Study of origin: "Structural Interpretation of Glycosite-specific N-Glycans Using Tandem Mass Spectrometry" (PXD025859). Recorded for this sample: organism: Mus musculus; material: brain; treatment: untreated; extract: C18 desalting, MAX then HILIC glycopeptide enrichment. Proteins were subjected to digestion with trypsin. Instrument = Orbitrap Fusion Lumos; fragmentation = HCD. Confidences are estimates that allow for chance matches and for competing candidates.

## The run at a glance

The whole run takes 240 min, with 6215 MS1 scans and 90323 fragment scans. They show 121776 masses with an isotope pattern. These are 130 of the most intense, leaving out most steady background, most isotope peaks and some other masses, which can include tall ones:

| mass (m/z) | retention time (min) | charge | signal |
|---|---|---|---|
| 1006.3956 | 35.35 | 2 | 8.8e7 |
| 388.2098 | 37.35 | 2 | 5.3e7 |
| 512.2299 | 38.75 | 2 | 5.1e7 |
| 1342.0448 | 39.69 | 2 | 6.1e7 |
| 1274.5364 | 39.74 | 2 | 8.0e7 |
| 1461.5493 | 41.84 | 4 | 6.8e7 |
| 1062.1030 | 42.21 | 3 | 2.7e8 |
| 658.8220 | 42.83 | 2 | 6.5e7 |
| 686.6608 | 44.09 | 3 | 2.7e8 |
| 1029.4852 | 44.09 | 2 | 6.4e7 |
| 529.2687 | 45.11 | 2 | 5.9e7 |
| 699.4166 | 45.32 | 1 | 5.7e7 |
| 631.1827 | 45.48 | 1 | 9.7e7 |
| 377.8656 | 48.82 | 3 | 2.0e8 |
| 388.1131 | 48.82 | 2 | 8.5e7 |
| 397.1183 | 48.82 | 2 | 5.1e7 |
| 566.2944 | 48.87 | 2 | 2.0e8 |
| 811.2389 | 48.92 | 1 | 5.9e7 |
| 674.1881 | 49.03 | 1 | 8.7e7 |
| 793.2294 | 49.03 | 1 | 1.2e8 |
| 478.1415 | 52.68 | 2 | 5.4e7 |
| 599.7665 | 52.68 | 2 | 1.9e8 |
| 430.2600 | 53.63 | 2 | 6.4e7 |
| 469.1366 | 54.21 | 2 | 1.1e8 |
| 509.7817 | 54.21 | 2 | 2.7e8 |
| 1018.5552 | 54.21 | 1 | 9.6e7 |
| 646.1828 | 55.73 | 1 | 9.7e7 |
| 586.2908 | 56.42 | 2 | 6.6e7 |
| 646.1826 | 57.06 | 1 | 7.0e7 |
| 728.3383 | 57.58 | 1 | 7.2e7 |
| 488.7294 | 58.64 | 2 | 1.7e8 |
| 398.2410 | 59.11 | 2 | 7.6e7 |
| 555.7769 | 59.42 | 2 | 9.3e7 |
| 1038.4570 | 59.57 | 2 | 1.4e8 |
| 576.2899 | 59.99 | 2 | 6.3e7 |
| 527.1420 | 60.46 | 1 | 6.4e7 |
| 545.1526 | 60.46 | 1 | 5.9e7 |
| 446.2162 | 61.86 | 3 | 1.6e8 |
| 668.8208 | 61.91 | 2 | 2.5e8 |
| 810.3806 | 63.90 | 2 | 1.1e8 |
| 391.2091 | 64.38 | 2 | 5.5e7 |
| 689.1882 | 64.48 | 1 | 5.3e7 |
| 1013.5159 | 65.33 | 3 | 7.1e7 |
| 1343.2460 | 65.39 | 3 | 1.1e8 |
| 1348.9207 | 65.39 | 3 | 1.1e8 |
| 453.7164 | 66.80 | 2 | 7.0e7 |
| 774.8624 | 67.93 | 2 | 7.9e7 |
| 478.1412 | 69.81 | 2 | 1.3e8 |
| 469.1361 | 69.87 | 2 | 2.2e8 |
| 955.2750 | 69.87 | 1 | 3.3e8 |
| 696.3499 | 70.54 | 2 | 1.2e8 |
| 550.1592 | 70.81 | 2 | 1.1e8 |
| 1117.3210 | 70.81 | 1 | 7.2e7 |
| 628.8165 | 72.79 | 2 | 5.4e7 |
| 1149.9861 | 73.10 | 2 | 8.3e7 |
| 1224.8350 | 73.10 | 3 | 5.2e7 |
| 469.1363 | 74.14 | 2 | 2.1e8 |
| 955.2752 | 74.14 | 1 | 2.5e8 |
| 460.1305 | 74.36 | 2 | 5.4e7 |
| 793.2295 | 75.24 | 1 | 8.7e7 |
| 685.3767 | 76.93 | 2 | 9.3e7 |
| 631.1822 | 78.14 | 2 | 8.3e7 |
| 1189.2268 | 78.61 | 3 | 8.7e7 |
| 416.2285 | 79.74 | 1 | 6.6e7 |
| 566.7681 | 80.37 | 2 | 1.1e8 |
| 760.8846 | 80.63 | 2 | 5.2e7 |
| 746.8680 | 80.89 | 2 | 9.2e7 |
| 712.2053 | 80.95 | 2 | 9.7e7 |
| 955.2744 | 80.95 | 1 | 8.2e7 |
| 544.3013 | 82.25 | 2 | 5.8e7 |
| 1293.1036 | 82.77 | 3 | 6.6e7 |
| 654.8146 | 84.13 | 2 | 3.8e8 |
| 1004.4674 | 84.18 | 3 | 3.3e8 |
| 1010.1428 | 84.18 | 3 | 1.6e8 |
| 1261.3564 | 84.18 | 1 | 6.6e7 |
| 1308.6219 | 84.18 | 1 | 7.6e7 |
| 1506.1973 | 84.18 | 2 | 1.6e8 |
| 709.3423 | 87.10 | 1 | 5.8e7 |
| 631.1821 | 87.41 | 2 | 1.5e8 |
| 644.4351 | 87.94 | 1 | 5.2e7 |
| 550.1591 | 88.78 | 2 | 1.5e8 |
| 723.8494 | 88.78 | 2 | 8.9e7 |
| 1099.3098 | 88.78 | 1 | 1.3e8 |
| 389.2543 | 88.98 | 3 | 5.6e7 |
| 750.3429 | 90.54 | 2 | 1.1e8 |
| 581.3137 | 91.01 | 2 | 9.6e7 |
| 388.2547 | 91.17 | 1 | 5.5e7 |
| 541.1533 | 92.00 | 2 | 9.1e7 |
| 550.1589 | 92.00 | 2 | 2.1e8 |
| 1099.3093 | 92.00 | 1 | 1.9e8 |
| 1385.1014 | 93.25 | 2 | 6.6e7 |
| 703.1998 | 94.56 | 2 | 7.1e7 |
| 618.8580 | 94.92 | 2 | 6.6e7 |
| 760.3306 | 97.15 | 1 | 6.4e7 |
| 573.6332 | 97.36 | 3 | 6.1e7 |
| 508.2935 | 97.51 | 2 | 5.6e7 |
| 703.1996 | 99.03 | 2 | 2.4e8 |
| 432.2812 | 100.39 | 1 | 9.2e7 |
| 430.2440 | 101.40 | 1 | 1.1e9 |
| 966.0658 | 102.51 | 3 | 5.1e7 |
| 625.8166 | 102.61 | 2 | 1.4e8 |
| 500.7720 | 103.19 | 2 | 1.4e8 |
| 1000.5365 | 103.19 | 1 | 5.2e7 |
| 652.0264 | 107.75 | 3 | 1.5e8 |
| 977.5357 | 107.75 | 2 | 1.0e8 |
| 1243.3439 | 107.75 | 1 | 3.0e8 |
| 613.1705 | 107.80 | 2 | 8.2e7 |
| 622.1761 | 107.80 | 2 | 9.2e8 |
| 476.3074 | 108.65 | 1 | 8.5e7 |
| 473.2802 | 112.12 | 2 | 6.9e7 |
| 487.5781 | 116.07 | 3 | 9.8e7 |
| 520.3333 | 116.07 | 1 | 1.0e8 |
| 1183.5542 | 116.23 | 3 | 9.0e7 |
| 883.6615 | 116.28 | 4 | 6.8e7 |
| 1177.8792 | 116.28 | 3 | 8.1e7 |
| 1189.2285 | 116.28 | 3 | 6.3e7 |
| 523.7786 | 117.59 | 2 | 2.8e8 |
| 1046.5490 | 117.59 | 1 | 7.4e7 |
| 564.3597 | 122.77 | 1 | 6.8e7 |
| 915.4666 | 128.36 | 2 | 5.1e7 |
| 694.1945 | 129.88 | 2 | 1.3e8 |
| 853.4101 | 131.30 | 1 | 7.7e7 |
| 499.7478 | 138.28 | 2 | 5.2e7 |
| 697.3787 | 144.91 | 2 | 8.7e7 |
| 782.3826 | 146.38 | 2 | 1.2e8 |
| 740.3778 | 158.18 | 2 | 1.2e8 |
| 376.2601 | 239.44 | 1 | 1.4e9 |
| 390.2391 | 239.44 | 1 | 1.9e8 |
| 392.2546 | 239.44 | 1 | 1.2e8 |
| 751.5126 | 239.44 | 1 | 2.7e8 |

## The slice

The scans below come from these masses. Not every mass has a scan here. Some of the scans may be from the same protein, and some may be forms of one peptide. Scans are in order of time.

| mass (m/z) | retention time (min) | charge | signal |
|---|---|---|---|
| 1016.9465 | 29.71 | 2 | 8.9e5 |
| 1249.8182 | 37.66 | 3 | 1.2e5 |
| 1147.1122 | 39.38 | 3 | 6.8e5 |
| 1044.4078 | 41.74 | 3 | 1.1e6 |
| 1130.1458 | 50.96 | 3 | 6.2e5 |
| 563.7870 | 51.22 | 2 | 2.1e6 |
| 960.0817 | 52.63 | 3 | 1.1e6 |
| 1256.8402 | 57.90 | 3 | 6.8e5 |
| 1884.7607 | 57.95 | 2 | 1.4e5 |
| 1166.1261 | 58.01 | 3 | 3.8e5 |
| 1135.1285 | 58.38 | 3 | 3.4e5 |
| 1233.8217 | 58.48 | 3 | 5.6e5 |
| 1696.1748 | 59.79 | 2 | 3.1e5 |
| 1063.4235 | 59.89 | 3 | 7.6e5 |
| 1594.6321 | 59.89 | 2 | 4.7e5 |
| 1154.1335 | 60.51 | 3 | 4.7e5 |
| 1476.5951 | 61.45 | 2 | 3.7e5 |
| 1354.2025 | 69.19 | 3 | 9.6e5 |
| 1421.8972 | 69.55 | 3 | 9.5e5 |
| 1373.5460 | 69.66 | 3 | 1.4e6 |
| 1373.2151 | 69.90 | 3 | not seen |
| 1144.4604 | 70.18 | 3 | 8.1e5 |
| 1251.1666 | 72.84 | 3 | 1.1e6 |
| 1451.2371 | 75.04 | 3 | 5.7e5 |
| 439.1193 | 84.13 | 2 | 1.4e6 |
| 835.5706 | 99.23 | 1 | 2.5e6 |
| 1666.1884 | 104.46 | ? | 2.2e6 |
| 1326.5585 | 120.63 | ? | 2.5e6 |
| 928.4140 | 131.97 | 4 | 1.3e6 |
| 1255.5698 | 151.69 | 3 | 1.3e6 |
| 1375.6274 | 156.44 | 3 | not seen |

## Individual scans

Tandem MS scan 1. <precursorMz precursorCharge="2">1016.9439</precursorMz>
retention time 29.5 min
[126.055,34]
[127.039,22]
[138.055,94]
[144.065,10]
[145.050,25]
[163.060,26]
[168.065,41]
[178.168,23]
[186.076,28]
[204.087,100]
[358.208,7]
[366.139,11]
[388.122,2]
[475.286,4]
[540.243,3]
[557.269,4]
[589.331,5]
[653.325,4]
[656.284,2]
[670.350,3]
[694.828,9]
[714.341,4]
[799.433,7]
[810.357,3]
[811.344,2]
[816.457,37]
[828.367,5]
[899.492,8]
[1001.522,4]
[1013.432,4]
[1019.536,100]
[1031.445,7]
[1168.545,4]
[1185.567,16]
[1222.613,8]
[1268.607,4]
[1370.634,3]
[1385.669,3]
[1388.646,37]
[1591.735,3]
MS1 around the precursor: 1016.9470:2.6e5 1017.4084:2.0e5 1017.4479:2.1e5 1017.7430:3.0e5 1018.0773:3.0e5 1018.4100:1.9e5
Sequence: LN[Glycan:HexNAc2Hex5]NSQIK - strong, 90%
Protein: Lysosome-associated membrane glycoprotein 2 (Lamp2, P17047)
Annotated peaks: 475.286 [y4+] | 589.331 [y5+] | 557.269 [b5+] | 670.350 [b6+] | 540.243 [b5-NH3+] | 653.325 [b6-NH3+] | 138.055 [oxonium HexNAc fragment] | 144.065 [oxonium HexNAc fragment] | 168.065 [oxonium HexNAc-2H2O] | 186.076 [oxonium HexNAc-H2O] | 204.087 [oxonium HexNAc] | 366.139 [oxonium HexHexNAc] | 816.457 [Y0+] | 1019.536 [Y1+] | 1222.613 [Y2+]

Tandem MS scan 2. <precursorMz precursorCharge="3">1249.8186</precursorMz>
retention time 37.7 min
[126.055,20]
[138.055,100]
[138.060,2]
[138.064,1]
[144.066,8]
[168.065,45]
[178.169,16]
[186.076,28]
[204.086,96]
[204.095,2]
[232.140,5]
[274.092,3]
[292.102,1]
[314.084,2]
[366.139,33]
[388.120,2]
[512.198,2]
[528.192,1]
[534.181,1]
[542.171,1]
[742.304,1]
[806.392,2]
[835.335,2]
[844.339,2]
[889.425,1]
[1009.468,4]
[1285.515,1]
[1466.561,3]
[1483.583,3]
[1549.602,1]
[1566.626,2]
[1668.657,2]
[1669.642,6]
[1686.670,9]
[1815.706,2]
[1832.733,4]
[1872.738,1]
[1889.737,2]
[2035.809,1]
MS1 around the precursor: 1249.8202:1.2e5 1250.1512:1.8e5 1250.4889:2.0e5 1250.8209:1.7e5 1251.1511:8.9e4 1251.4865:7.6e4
Sequence: no confident match

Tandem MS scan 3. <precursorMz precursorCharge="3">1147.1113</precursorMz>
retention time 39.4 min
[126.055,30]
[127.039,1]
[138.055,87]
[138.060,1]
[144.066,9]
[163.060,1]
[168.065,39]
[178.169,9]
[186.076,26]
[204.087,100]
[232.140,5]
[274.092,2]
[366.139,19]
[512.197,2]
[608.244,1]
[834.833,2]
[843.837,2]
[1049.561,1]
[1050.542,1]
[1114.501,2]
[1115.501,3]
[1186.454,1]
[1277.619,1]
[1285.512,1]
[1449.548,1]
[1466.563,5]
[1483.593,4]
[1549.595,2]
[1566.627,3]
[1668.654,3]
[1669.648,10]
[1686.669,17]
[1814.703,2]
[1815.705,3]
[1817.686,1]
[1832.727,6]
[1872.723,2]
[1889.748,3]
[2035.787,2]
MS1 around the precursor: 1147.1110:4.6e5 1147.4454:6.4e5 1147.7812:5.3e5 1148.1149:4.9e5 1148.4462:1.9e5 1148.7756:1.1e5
Sequence: not identified

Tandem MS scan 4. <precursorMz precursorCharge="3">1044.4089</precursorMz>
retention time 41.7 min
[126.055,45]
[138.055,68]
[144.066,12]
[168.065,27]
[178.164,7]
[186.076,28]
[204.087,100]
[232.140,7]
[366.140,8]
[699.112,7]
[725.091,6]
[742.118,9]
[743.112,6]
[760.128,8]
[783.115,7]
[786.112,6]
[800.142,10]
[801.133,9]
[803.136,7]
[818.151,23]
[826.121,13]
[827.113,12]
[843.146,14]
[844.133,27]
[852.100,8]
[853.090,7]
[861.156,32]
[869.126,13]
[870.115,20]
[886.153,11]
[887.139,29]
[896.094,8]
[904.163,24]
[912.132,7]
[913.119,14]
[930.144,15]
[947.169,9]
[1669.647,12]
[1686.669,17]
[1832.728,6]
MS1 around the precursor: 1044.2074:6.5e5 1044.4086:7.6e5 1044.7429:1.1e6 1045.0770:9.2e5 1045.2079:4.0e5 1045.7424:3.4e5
Sequence: no confident match

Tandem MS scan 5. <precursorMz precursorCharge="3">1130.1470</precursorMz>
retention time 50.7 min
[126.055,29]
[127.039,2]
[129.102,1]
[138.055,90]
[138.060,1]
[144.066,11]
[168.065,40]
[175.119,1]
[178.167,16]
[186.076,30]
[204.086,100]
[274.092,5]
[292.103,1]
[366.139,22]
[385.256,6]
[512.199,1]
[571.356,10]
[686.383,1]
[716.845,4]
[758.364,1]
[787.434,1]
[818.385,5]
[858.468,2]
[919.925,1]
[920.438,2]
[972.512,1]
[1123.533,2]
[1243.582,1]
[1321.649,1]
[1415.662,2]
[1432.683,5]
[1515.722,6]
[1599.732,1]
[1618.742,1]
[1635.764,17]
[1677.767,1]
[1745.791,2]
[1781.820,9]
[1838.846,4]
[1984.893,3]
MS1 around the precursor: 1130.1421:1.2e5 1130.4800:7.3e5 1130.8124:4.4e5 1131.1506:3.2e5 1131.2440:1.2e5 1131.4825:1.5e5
Sequence: GC[Carbamidomethyl]KDNATDSVPLR with an N-glycan of about 1956 Da, composition not settled - strong, 90%
Protein: Prolow-density lipoprotein receptor-related protein 1 (Lrp1, Q91ZX7)
Annotated peaks: 175.119 [y1+] | 385.256 [y3+] | 571.356 [y5+] | 686.383 [y6+] | 787.434 [y7+] | 858.468 [y8+] | 972.512 [y9+] | 138.055 [oxonium HexNAc fragment] | 144.066 [oxonium HexNAc fragment] | 168.065 [oxonium HexNAc-2H2O] | 186.076 [oxonium HexNAc-H2O] | 204.086 [oxonium HexNAc] | 366.139 [oxonium HexHexNAc] | 512.199 [oxonium HexHexNAcFuc] | 716.845 [Y0++] | 818.385 [Y1++] | 919.925 [Y2++] | 1432.683 [Y0+] | 1635.764 [Y1+] | 1781.820 [Y1+Fuc+] | 1838.846 [Y2+] | 1984.893 [Y2+Fuc+]

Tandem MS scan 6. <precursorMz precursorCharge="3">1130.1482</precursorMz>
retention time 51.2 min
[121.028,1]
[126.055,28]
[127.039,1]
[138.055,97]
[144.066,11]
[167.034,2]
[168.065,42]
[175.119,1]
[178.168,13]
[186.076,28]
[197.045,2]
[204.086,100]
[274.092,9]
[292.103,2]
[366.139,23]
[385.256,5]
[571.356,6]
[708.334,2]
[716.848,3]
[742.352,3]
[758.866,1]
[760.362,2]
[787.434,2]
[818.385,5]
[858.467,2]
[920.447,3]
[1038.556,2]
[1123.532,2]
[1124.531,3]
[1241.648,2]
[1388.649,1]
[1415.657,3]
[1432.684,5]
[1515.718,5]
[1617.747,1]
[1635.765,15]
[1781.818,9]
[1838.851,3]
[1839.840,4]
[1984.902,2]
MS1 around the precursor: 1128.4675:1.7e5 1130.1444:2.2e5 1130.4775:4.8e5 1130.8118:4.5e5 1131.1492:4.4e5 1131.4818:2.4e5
Sequence: GC[Carbamidomethyl]KDNATDSVPLR carrying about 1956 Da of N-glycan of unsettled composition - strong, 90%
Protein: Prolow-density lipoprotein receptor-related protein 1 (Lrp1, Q91ZX7)
Annotated peaks: 175.119 [y1+] | 385.256 [y3+] | 571.356 [y5+] | 787.434 [y7+] | 858.467 [y8+] | 138.055 [oxonium HexNAc fragment] | 144.066 [oxonium HexNAc fragment] | 168.065 [oxonium HexNAc-2H2O] | 186.076 [oxonium HexNAc-H2O] | 204.086 [oxonium HexNAc] | 366.139 [oxonium HexHexNAc] | 716.848 [Y0++] | 818.385 [Y1++] | 1432.684 [Y0+] | 1635.765 [Y1+] | 1781.818 [Y1+Fuc+] | 1838.851 [Y2+] | 1984.902 [Y2+Fuc+] | 1839.840 [Y2+ isotope]

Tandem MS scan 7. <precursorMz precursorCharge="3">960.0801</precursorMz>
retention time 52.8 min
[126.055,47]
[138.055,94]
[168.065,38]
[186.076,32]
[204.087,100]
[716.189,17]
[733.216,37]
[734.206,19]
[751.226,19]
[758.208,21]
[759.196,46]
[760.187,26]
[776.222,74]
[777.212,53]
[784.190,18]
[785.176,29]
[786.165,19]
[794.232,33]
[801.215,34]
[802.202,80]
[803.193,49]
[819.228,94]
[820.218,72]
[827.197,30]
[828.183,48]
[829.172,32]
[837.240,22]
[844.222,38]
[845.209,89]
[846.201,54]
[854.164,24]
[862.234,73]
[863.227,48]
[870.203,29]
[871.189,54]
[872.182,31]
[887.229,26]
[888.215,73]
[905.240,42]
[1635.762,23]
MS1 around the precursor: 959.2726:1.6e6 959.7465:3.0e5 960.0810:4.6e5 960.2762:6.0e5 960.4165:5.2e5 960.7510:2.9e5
Sequence: none found

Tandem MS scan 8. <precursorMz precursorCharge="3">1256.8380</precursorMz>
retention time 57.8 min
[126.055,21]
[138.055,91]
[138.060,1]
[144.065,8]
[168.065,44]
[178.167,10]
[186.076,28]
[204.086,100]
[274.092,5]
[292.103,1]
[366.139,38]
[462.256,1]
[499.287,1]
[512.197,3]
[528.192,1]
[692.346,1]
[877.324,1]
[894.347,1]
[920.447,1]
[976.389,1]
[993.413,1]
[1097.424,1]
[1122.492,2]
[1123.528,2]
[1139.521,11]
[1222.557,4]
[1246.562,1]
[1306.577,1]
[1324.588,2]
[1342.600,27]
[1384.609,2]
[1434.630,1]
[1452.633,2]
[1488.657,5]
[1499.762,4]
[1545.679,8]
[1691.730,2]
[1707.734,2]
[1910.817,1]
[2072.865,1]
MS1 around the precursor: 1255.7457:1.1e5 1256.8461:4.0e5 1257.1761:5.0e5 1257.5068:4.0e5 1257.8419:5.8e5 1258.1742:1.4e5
Sequence: GENFTETDVK carrying about 2629 Da of N-glycan of unsettled composition - strong, 90%
Protein: Major prion protein (Prnp, P04925)
Annotated peaks: 462.256 [y4+] | 692.346 [y6+] | 894.347 [b8+] | 993.413 [b9+] | 877.324 [b8-NH3+] | 976.389 [b9-NH3+] | 138.055 [oxonium HexNAc fragment] | 144.065 [oxonium HexNAc fragment] | 168.065 [oxonium HexNAc-2H2O] | 186.076 [oxonium HexNAc-H2O] | 204.086 [oxonium HexNAc] | 366.139 [oxonium HexHexNAc] | 512.197 [oxonium HexHexNAcFuc] | 528.192 [oxonium Hex2HexNAc] | 1139.521 [Y0+] | 1342.600 [Y1+] | 1488.657 [Y1+Fuc+] | 1545.679 [Y2+] | 1691.730 [Y2+Fuc+] | 1707.734 [Y3+]

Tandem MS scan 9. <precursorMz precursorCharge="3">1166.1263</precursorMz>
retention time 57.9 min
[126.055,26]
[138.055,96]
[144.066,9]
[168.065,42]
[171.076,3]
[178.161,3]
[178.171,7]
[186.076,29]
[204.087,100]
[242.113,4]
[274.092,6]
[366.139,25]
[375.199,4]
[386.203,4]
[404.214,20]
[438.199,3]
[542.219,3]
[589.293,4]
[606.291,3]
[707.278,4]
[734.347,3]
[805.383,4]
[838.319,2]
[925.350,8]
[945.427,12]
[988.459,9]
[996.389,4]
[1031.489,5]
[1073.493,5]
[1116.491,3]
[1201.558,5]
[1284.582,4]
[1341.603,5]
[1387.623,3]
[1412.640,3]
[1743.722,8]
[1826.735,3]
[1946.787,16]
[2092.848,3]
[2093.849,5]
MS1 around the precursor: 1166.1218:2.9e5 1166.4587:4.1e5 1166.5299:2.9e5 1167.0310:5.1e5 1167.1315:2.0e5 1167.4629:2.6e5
Sequence: LTSC[Carbamidomethyl]ATNASMC[Carbamidomethyl]GDEAR, glycosylated (about 1753 Da of glycan, composition uncertain) - strong, 90%
Protein: Prolow-density lipoprotein receptor-related protein 1 (Lrp1, Q91ZX7)
Annotated peaks: 375.199 [y3+] | 707.278 [y6+] | 838.319 [y7+] | 925.350 [y8+] | 996.389 [y9+] | 138.055 [oxonium HexNAc fragment] | 144.066 [oxonium HexNAc fragment] | 168.065 [oxonium HexNAc-2H2O] | 186.076 [oxonium HexNAc-H2O] | 204.087 [oxonium HexNAc] | 366.139 [oxonium HexHexNAc] | 1743.722 [Y0+] | 1946.787 [Y1+] | 2092.848 [Y1+Fuc+] | 2093.849 [Y1+Fuc+ isotope]

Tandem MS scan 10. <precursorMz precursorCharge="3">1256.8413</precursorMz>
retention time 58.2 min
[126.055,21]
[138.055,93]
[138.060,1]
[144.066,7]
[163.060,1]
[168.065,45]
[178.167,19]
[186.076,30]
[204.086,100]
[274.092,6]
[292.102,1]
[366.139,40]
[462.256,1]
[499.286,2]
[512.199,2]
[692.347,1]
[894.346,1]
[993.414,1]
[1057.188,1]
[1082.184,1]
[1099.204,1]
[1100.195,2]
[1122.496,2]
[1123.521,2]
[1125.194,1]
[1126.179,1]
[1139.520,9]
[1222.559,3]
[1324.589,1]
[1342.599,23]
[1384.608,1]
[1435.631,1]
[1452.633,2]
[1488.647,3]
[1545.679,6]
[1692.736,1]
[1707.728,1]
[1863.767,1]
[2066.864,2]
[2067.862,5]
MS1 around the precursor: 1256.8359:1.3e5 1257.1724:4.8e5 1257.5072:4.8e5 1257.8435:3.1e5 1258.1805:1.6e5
Sequence: GENFTETDVK plus an N-glycan near 2629 Da; its composition is open - strong, 90%
Protein: Major prion protein (Prnp, P04925)
Annotated peaks: 462.256 [y4+] | 692.347 [y6+] | 894.346 [b8+] | 993.414 [b9+] | 138.055 [oxonium HexNAc fragment] | 144.066 [oxonium HexNAc fragment] | 168.065 [oxonium HexNAc-2H2O] | 186.076 [oxonium HexNAc-H2O] | 204.086 [oxonium HexNAc] | 366.139 [oxonium HexHexNAc] | 512.199 [oxonium HexHexNAcFuc] | 1139.520 [Y0+] | 1342.599 [Y1+] | 1488.647 [Y1+Fuc+] | 1545.679 [Y2+] | 1707.728 [Y3+]

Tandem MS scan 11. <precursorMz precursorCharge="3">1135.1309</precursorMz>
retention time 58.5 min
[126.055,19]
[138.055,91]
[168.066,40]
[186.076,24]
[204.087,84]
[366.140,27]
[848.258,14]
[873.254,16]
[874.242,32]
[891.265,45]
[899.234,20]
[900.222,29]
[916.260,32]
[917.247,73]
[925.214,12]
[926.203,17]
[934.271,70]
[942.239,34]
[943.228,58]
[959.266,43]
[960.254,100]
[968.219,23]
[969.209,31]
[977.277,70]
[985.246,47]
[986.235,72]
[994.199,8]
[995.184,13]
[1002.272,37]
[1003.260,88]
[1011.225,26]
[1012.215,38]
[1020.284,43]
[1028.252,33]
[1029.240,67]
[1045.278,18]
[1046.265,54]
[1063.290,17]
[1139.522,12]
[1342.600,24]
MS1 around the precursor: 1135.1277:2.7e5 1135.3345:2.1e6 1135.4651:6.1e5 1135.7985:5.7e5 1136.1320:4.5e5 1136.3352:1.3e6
Sequence: none found

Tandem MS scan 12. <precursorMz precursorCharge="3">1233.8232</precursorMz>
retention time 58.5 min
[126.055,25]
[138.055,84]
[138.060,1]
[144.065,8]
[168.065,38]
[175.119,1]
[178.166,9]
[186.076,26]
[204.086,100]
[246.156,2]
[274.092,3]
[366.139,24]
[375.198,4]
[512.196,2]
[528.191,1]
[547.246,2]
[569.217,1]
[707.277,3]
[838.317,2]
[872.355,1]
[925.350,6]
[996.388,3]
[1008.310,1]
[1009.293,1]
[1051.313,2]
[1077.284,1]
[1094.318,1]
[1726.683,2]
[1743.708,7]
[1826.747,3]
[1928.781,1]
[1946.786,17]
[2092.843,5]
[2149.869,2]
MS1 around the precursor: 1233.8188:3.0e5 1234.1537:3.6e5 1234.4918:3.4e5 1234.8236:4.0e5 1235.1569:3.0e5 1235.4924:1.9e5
Sequence: LTSC[Carbamidomethyl]ATNASMC[Carbamidomethyl]GDEAR plus an N-glycan near 1956 Da; its composition is open - strong, 90%
Protein: Prolow-density lipoprotein receptor-related protein 1 (Lrp1, Q91ZX7)
Annotated peaks: 175.119 [y1+] | 246.156 [y2+] | 375.198 [y3+] | 547.246 [y5+] | 707.277 [y6+] | 838.317 [y7+] | 925.350 [y8+] | 996.388 [y9+] | 138.055 [oxonium HexNAc fragment] | 144.065 [oxonium HexNAc fragment] | 168.065 [oxonium HexNAc-2H2O] | 186.076 [oxonium HexNAc-H2O] | 204.086 [oxonium HexNAc] | 366.139 [oxonium HexHexNAc] | 512.196 [oxonium HexHexNAcFuc] | 528.191 [oxonium Hex2HexNAc] | 872.355 [Y0++] | 1743.708 [Y0+] | 1946.786 [Y1+] | 2092.843 [Y1+Fuc+] | 2149.869 [Y2+]

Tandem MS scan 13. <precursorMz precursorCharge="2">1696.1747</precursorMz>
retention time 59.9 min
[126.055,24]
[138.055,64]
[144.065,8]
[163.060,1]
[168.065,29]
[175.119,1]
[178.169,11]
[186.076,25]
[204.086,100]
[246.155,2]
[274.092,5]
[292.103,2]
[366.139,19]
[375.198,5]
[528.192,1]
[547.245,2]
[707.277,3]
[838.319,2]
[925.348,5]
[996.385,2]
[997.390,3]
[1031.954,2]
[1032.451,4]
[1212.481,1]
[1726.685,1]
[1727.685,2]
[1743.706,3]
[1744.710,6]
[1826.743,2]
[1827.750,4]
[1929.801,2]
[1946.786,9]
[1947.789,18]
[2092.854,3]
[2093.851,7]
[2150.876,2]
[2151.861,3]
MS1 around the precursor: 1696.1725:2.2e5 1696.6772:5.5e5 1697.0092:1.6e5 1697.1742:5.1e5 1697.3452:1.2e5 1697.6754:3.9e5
Sequence: LTSC[Carbamidomethyl]ATNASMC[Carbamidomethyl]GDEAR, glycosylated (about 1648 Da of glycan, composition uncertain) - strong, 90%
Protein: Prolow-density lipoprotein receptor-related protein 1 (Lrp1, Q91ZX7)
Annotated peaks: 175.119 [y1+] | 246.155 [y2+] | 375.198 [y3+] | 547.245 [y5+] | 707.277 [y6+] | 838.319 [y7+] | 925.348 [y8+] | 996.385 [y9+] | 138.055 [oxonium HexNAc fragment] | 144.065 [oxonium HexNAc fragment] | 168.065 [oxonium HexNAc-2H2O] | 186.076 [oxonium HexNAc-H2O] | 204.086 [oxonium HexNAc] | 366.139 [oxonium HexHexNAc] | 528.192 [oxonium Hex2HexNAc] | 1743.706 [Y0+] | 1946.786 [Y1+] | 2092.854 [Y1+Fuc+] | 997.390 [y9+ isotope] | 1744.710 [Y0+ isotope] | 1947.789 [Y1+ isotope] | 2093.851 [Y1+Fuc+ isotope]

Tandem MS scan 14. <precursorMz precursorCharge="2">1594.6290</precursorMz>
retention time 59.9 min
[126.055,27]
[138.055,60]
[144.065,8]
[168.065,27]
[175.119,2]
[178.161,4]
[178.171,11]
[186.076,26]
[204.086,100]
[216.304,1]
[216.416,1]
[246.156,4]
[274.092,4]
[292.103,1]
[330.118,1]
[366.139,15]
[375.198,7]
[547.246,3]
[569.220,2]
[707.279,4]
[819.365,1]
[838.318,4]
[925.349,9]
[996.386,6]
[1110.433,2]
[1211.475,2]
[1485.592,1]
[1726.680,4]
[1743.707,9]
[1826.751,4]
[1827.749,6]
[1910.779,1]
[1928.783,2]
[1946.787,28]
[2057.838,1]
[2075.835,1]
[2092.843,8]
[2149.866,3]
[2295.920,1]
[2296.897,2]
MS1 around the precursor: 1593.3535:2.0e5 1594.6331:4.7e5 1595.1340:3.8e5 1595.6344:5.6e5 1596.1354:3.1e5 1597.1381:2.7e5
Sequence: LTSC[Carbamidomethyl]ATNASMC[Carbamidomethyl]GDEAR with an N-glycan of about 1445 Da, composition not settled - strong, 90%
Protein: Prolow-density lipoprotein receptor-related protein 1 (Lrp1, Q91ZX7)
Annotated peaks: 175.119 [y1+] | 246.156 [y2+] | 375.198 [y3+] | 547.246 [y5+] | 707.279 [y6+] | 838.318 [y7+] | 925.349 [y8+] | 996.386 [y9+] | 1110.433 [y10+] | 1211.475 [y11+] | 819.365 [b8+] | 138.055 [oxonium HexNAc fragment] | 144.065 [oxonium HexNAc fragment] | 168.065 [oxonium HexNAc-2H2O] | 186.076 [oxonium HexNAc-H2O] | 204.086 [oxonium HexNAc] | 366.139 [oxonium HexHexNAc] | 1743.707 [Y0+] | 1946.787 [Y1+] | 2092.843 [Y1+Fuc+] | 2149.866 [Y2+] | 2295.920 [Y2+Fuc+]

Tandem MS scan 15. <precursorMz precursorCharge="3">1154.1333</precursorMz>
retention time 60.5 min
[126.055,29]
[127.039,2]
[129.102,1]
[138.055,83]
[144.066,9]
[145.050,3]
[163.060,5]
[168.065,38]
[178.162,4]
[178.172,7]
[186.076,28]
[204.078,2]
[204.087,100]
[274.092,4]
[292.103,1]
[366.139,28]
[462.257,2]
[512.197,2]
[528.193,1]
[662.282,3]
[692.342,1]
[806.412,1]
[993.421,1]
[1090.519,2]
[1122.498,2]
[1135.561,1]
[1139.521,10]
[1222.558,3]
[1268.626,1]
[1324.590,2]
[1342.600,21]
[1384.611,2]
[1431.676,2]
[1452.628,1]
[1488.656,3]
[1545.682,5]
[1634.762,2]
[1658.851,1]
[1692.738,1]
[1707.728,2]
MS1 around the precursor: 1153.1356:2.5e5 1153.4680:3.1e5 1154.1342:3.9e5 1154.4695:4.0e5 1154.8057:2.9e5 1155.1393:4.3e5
Sequence: GENFTETDVK with an N-glycan of about 2321 Da, composition not settled - strong, 90%
Protein: Major prion protein (Prnp, P04925)
Annotated peaks: 462.257 [y4+] | 692.342 [y6+] | 993.421 [b9+] | 129.102 [y1-H2O+] | 138.055 [oxonium HexNAc fragment] | 144.066 [oxonium HexNAc fragment] | 168.065 [oxonium HexNAc-2H2O] | 186.076 [oxonium HexNAc-H2O] | 204.087 [oxonium HexNAc] | 366.139 [oxonium HexHexNAc] | 512.197 [oxonium HexHexNAcFuc] | 528.193 [oxonium Hex2HexNAc] | 1139.521 [Y0+] | 1342.600 [Y1+] | 1488.656 [Y1+Fuc+] | 1545.682 [Y2+] | 1707.728 [Y3+]

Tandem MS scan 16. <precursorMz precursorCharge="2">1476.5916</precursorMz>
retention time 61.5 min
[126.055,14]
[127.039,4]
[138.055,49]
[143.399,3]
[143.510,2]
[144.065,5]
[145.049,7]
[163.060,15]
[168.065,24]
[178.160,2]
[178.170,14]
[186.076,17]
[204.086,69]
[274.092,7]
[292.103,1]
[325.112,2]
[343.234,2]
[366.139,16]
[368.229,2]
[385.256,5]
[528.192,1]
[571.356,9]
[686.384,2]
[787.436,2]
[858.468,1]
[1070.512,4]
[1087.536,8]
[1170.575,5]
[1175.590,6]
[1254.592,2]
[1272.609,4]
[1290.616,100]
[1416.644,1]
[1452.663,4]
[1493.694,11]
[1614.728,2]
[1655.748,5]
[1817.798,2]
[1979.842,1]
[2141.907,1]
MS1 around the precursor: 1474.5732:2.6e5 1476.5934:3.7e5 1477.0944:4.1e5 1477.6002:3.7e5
Sequence: DNATDSVPLR with an N-glycan of about 1865 Da, composition not settled - strong, 90%
Protein: Prolow-density lipoprotein receptor-related protein 1 (Lrp1, Q91ZX7)
Annotated peaks: 385.256 [y3+] | 571.356 [y5+] | 686.384 [y6+] | 787.436 [y7+] | 858.468 [y8+] | 368.229 [y3-NH3+] | 138.055 [oxonium HexNAc fragment] | 144.065 [oxonium HexNAc fragment] | 168.065 [oxonium HexNAc-2H2O] | 186.076 [oxonium HexNAc-H2O] | 204.086 [oxonium HexNAc] | 366.139 [oxonium HexHexNAc] | 528.192 [oxonium Hex2HexNAc] | 1087.536 [Y0+] | 1290.616 [Y1+] | 1493.694 [Y2+] | 1655.748 [Y3+] | 1817.798 [Y4+] | 1979.842 [Y5+]

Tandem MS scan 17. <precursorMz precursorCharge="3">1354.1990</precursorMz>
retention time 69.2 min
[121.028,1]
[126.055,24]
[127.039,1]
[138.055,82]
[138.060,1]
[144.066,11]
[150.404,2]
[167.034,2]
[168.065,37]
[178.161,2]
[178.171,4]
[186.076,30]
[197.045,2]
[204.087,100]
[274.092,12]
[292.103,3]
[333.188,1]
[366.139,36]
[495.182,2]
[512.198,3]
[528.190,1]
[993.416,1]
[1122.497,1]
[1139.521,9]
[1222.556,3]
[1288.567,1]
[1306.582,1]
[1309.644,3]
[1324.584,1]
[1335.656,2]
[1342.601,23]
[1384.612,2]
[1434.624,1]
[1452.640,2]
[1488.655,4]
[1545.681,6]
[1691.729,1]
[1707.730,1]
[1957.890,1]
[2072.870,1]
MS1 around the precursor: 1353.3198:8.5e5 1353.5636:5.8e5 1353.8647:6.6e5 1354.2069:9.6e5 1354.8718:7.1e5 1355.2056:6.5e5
Sequence: not identified

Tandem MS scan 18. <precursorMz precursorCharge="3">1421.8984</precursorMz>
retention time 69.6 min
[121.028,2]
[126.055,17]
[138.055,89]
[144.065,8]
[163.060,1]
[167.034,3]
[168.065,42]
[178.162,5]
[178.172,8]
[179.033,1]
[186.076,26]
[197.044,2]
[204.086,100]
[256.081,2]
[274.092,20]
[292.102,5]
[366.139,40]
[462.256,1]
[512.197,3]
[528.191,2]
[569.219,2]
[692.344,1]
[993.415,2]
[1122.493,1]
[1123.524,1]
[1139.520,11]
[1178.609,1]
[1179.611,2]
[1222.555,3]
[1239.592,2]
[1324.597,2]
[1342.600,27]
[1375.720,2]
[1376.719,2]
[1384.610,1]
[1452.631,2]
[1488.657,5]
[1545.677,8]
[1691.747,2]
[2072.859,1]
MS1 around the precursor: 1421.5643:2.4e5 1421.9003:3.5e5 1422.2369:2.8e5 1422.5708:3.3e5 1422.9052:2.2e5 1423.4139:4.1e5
Sequence: GENFTETDVK, glycosylated (about 3123 Da of glycan, composition uncertain), taking the precursor as the M+1 isotope peak - strong, 90%
Protein: Major prion protein (Prnp, P04925)
Annotated peaks: 462.256 [y4+] | 692.344 [y6+] | 993.415 [b9+] | 138.055 [oxonium HexNAc fragment] | 144.065 [oxonium HexNAc fragment] | 168.065 [oxonium HexNAc-2H2O] | 186.076 [oxonium HexNAc-H2O] | 204.086 [oxonium HexNAc] | 274.092 [oxonium NeuAc-H2O] | 292.102 [oxonium NeuAc] | 366.139 [oxonium HexHexNAc] | 512.197 [oxonium HexHexNAcFuc] | 528.191 [oxonium Hex2HexNAc] | 1139.520 [Y0+] | 1342.600 [Y1+] | 1488.657 [Y1+Fuc+] | 1545.677 [Y2+] | 1691.747 [Y2+Fuc+]

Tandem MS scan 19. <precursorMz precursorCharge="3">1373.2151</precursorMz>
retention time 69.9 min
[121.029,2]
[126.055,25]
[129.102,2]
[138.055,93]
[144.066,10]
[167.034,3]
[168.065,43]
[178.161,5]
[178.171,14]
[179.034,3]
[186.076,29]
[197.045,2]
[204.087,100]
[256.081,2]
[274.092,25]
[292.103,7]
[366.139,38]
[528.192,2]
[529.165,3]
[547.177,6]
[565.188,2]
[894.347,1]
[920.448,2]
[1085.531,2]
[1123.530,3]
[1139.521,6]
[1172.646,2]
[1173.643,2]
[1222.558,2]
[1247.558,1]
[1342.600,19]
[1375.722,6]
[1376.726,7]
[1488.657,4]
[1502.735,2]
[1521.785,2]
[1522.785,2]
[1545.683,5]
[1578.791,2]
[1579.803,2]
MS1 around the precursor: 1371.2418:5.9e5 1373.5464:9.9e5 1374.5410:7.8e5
Sequence: no reliable match

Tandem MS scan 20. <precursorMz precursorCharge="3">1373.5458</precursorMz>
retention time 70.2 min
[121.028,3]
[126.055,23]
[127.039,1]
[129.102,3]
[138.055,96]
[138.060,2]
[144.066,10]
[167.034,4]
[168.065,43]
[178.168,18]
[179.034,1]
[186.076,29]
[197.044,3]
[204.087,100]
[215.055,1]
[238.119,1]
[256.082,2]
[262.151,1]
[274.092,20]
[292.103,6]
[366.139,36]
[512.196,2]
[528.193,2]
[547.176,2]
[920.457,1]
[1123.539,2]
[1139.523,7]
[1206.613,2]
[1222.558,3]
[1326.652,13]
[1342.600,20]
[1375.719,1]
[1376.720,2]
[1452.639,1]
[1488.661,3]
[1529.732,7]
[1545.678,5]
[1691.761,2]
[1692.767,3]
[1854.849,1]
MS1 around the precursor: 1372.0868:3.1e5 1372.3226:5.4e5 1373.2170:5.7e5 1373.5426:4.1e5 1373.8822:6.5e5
Sequence: no confident match

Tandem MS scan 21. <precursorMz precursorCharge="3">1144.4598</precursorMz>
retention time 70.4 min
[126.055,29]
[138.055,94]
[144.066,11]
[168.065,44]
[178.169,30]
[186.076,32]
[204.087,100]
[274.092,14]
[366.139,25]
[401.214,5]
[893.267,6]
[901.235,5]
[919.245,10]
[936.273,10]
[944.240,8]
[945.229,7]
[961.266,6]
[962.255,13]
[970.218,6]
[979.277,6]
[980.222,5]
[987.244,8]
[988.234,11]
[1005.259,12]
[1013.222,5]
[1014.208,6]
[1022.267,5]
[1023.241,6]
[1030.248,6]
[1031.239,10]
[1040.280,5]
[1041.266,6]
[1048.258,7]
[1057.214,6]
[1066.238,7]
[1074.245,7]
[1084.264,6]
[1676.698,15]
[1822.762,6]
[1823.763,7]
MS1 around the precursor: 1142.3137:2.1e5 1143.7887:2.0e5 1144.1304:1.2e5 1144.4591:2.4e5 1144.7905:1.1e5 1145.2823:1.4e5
Sequence: no confident match

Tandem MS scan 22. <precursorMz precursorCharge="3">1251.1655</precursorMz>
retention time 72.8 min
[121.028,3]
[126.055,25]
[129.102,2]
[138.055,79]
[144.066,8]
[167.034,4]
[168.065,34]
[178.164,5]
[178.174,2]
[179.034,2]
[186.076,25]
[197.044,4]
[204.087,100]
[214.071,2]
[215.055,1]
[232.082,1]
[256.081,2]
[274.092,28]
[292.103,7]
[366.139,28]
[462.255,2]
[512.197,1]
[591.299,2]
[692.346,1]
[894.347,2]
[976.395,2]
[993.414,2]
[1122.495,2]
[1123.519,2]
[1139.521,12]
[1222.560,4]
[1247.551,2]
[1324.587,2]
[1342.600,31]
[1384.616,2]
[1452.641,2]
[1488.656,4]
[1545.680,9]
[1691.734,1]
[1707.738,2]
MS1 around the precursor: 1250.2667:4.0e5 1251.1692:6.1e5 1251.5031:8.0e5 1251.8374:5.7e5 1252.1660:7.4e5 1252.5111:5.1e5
Sequence: GENFTETDVK with an N-glycan of about 2612 Da, composition not settled - strong, 90%
Protein: Major prion protein (Prnp, P04925)
Annotated peaks: 462.255 [y4+] | 591.299 [y5+] | 692.346 [y6+] | 894.347 [b8+] | 993.414 [b9+] | 129.102 [y1-H2O+] | 976.395 [b9-NH3+] | 138.055 [oxonium HexNAc fragment] | 144.066 [oxonium HexNAc fragment] | 168.065 [oxonium HexNAc-2H2O] | 186.076 [oxonium HexNAc-H2O] | 204.087 [oxonium HexNAc] | 274.092 [oxonium NeuAc-H2O] | 292.103 [oxonium NeuAc] | 366.139 [oxonium HexHexNAc] | 512.197 [oxonium HexHexNAcFuc] | 1139.521 [Y0+] | 1342.600 [Y1+] | 1488.656 [Y1+Fuc+] | 1545.680 [Y2+] | 1691.734 [Y2+Fuc+] | 1707.738 [Y3+]

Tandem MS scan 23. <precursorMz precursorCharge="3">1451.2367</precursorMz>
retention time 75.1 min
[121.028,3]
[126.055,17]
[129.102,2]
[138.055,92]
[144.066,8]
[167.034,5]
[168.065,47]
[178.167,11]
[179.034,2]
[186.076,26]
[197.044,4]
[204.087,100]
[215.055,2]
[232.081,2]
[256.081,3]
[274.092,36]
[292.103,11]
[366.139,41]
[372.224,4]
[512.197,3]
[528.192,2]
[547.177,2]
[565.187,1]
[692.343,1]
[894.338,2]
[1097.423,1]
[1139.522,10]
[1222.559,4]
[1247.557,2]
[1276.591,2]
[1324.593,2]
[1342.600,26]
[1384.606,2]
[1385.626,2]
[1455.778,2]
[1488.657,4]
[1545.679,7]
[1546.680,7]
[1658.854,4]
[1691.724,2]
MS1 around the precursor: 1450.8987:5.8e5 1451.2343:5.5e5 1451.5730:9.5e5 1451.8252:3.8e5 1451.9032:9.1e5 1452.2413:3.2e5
Sequence: GEN[Glycan:HexNAc6Hex6Fuc1NeuAc3]FTETDVK selected as M+2 - strong, 90%
Protein: Major prion protein (Prnp, P04925)
Annotated peaks: 692.343 [y6+] | 894.338 [b8+] | 129.102 [y1-H2O+] | 138.055 [oxonium HexNAc fragment] | 144.066 [oxonium HexNAc fragment] | 168.065 [oxonium HexNAc-2H2O] | 186.076 [oxonium HexNAc-H2O] | 204.087 [oxonium HexNAc] | 274.092 [oxonium NeuAc-H2O] | 292.103 [oxonium NeuAc] | 366.139 [oxonium HexHexNAc] | 512.197 [oxonium HexHexNAcFuc] | 528.192 [oxonium Hex2HexNAc] | 1139.522 [Y0+] | 1342.600 [Y1+] | 1488.657 [Y1+Fuc+] | 1545.679 [Y2+] | 1691.724 [Y2+Fuc+] | 1546.680 [Y2+ isotope]

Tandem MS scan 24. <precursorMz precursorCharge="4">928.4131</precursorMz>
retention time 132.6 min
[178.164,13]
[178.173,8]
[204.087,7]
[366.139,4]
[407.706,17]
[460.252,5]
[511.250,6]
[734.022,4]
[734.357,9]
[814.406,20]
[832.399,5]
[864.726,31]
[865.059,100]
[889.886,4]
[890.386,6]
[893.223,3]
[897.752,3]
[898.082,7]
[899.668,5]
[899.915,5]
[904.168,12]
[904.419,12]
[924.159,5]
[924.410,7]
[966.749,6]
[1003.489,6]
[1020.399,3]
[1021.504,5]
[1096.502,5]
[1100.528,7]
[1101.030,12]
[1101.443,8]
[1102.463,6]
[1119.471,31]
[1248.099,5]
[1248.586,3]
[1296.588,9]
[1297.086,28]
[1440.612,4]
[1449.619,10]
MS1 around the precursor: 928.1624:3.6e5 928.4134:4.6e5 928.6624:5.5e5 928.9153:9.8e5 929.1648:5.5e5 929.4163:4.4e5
Sequence: EKS[Phospho]PPDQSAVPNT[Phospho]PPST[Phospho]PVKLEEDLPQEPTSR - very weak, 35% / EKS[Phospho]PPDQSAVPNT[Phospho]PPS[Phospho]TPVKLEEDLPQEPTSR - very weak, 15% / EKSPPDQS[Phospho]AVPNT[Phospho]PPST[Phospho]PVKLEEDLPQEPTSR - very weak, 5% / none of these - weak, 45%
The fragments leave the site open.
Protein: Alpha-adducin (Add1, Q9QYC0), if the peptide is right
Annotated peaks for the first candidate: 460.252 [y4+] | 814.406 [y7+] | 407.706 [y7++] | 1100.528 [y19++] | 734.022 [y19+++] | 1296.588 [y22++] | 864.726 [y22+++] | 897.752 [y23+++] | 1020.399 [b9+] | 1119.471 [b10+] | 890.386 [b23+++] | 1021.504 [b10-H3PO4+] | 511.250 [b10-H3PO4++] | 1440.612 [b25-NH3++] | 924.159 [prec-NH3++++] | 734.357 [y19+++ isotope] | 898.082 [y23+++ isotope] | 924.410 [prec-NH3++++ isotope] | 1101.030 [y19++ isotope]

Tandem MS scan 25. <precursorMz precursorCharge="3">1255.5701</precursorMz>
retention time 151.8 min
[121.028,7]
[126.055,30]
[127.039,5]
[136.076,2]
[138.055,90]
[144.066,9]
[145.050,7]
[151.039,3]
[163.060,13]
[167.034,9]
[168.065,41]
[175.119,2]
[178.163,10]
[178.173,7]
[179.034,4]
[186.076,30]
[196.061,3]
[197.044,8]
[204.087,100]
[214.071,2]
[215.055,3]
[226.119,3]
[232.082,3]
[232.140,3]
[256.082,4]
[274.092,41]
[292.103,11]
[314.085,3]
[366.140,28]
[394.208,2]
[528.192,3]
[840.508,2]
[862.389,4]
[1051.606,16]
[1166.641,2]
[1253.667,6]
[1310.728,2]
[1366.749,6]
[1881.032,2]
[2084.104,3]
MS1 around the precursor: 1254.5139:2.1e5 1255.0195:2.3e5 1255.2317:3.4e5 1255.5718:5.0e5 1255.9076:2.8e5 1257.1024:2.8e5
Sequence: NVTTVLSDPNPIWLVGR plus an N-glycan near 1882 Da; its composition is open, taking the precursor as the M+2 isotope peak - strong, 90%
Protein: Transmembrane protein 231 (Tmem231, Q3U284)
Annotated peaks: 175.119 [y1+] | 232.140 [y2+] | 840.508 [y7+] | 1051.606 [y9+] | 1166.641 [y10+] | 1253.667 [y11+] | 1366.749 [y12+] | 138.055 [oxonium HexNAc fragment] | 144.066 [oxonium HexNAc fragment] | 168.065 [oxonium HexNAc-2H2O] | 186.076 [oxonium HexNAc-H2O] | 204.087 [oxonium HexNAc] | 274.092 [oxonium NeuAc-H2O] | 292.103 [oxonium NeuAc] | 366.140 [oxonium HexHexNAc] | 528.192 [oxonium Hex2HexNAc] | 1881.032 [Y0+] | 2084.104 [Y1+]

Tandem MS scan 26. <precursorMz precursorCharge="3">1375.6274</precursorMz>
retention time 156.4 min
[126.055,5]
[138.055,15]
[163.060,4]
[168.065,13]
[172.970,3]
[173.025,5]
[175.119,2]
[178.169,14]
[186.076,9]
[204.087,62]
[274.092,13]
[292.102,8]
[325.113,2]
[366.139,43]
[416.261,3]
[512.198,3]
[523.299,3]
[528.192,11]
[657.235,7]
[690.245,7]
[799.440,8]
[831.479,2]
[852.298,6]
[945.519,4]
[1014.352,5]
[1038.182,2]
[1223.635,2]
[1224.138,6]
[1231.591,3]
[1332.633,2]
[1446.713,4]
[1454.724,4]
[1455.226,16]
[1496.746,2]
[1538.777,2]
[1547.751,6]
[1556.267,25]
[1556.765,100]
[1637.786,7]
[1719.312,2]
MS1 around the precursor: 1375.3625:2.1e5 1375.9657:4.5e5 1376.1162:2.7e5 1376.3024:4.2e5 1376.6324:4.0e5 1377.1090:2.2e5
Sequence: VPFIFNINPATTNFTGSC[Carbamidomethyl]QPQSAQLR with an N-glycan of about 1216 Da, composition not settled - strong, 90%
Protein: Lysosome-associated membrane glycoprotein 2 (Lamp2, P17047)
Annotated peaks: 175.119 [y1+] | 416.261 [y3+] | 799.440 [y7+] | 1231.591 [y11+] | 1332.633 [y12+] | 831.479 [b7+] | 945.519 [b8+] | 138.055 [oxonium HexNAc fragment] | 168.065 [oxonium HexNAc-2H2O] | 186.076 [oxonium HexNAc-H2O] | 204.087 [oxonium HexNAc] | 366.139 [oxonium HexHexNAc] | 528.192 [oxonium Hex2HexNAc] | 1454.724 [Y0++] | 1556.267 [Y1++]

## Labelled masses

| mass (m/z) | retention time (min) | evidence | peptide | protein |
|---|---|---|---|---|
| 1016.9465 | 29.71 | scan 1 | LN[Glycan:HexNAc2Hex5]NSQIK | Lamp2 |
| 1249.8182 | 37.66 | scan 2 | unknown | - |
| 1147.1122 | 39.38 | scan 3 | unknown | - |
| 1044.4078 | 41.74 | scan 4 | unknown | - |
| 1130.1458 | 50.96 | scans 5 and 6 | GC[Carbamidomethyl]KDNATDSVPLR plus an N-glycan near 1956 Da; its composition is open | Lrp1 |
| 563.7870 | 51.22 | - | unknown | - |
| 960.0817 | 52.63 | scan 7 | unknown | - |
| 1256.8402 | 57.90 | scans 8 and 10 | GENFTETDVK, glycosylated (about 2629 Da of glycan, composition uncertain) | Prnp |
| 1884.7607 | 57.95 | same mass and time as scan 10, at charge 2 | GENFTETDVK, glycosylated (about 2629 Da of glycan, composition uncertain) | Prnp |
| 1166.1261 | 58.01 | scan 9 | LTSC[Carbamidomethyl]ATNASMC[Carbamidomethyl]GDEAR with an N-glycan of about 1753 Da, composition not settled | Lrp1 |
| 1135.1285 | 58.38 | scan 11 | unknown | - |
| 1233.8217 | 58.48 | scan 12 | LTSC[Carbamidomethyl]ATNASMC[Carbamidomethyl]GDEAR plus an N-glycan near 1956 Da; its composition is open | Lrp1 |
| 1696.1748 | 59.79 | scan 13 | LTSC[Carbamidomethyl]ATNASMC[Carbamidomethyl]GDEAR with an N-glycan of about 1648 Da, composition not settled | Lrp1 |
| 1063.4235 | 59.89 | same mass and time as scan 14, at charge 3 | LTSC[Carbamidomethyl]ATNASMC[Carbamidomethyl]GDEAR plus an N-glycan near 1445 Da; its composition is open | Lrp1 |
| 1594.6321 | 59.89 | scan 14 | LTSC[Carbamidomethyl]ATNASMC[Carbamidomethyl]GDEAR, glycosylated (about 1445 Da of glycan, composition uncertain) | Lrp1 |
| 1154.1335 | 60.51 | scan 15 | GENFTETDVK, glycosylated (about 2321 Da of glycan, composition uncertain) | Prnp |
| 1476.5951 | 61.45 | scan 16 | DNATDSVPLR plus an N-glycan near 1865 Da; its composition is open | Lrp1 |
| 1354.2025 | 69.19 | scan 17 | unknown | - |
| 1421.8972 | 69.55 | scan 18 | GENFTETDVK, glycosylated (about 3123 Da of glycan, composition uncertain), taking the precursor as the M+1 isotope peak | Prnp |
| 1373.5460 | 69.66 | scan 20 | unknown | - |
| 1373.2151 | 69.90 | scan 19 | unknown | - |
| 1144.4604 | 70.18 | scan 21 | unknown | - |
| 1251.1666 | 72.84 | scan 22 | GENFTETDVK, glycosylated (about 2612 Da of glycan, composition uncertain) | Prnp |
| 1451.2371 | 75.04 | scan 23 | GEN[Glycan:HexNAc6Hex6Fuc1NeuAc3]FTETDVK selected as M+2 | Prnp |
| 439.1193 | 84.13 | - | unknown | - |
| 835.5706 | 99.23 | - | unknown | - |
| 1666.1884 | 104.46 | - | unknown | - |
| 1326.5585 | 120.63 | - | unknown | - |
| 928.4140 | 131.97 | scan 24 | EKS[Phospho]PPDQSAVPNT[Phospho]PPST[Phospho]PVKLEEDLPQEPTSR (only a guess) | Add1, if the peptide is right |
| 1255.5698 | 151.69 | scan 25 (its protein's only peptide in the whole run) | NVTTVLSDPNPIWLVGR plus an N-glycan near 1882 Da; its composition is open, taking the precursor as the M+2 isotope peak | Tmem231 (rests on one peptide) |
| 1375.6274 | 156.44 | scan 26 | VPFIFNINPATTNFTGSC[Carbamidomethyl]QPQSAQLR carrying about 1216 Da of N-glycan of unsettled composition | Lamp2 |

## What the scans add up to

- Scans 1 and 26: 2 peptides of Lysosome-associated membrane glycoprotein 2 (Lamp2, P17047). These scans cover residues 253-285 of its 415 residues.
- Scans 5, 6, 9, 12, 13, 14 and 16: 3 peptides of Prolow-density lipoprotein receptor-related protein 1 (Lrp1, Q91ZX7). These scans cover residues 2124-2136 and 3783-3798 of its 4545 residues.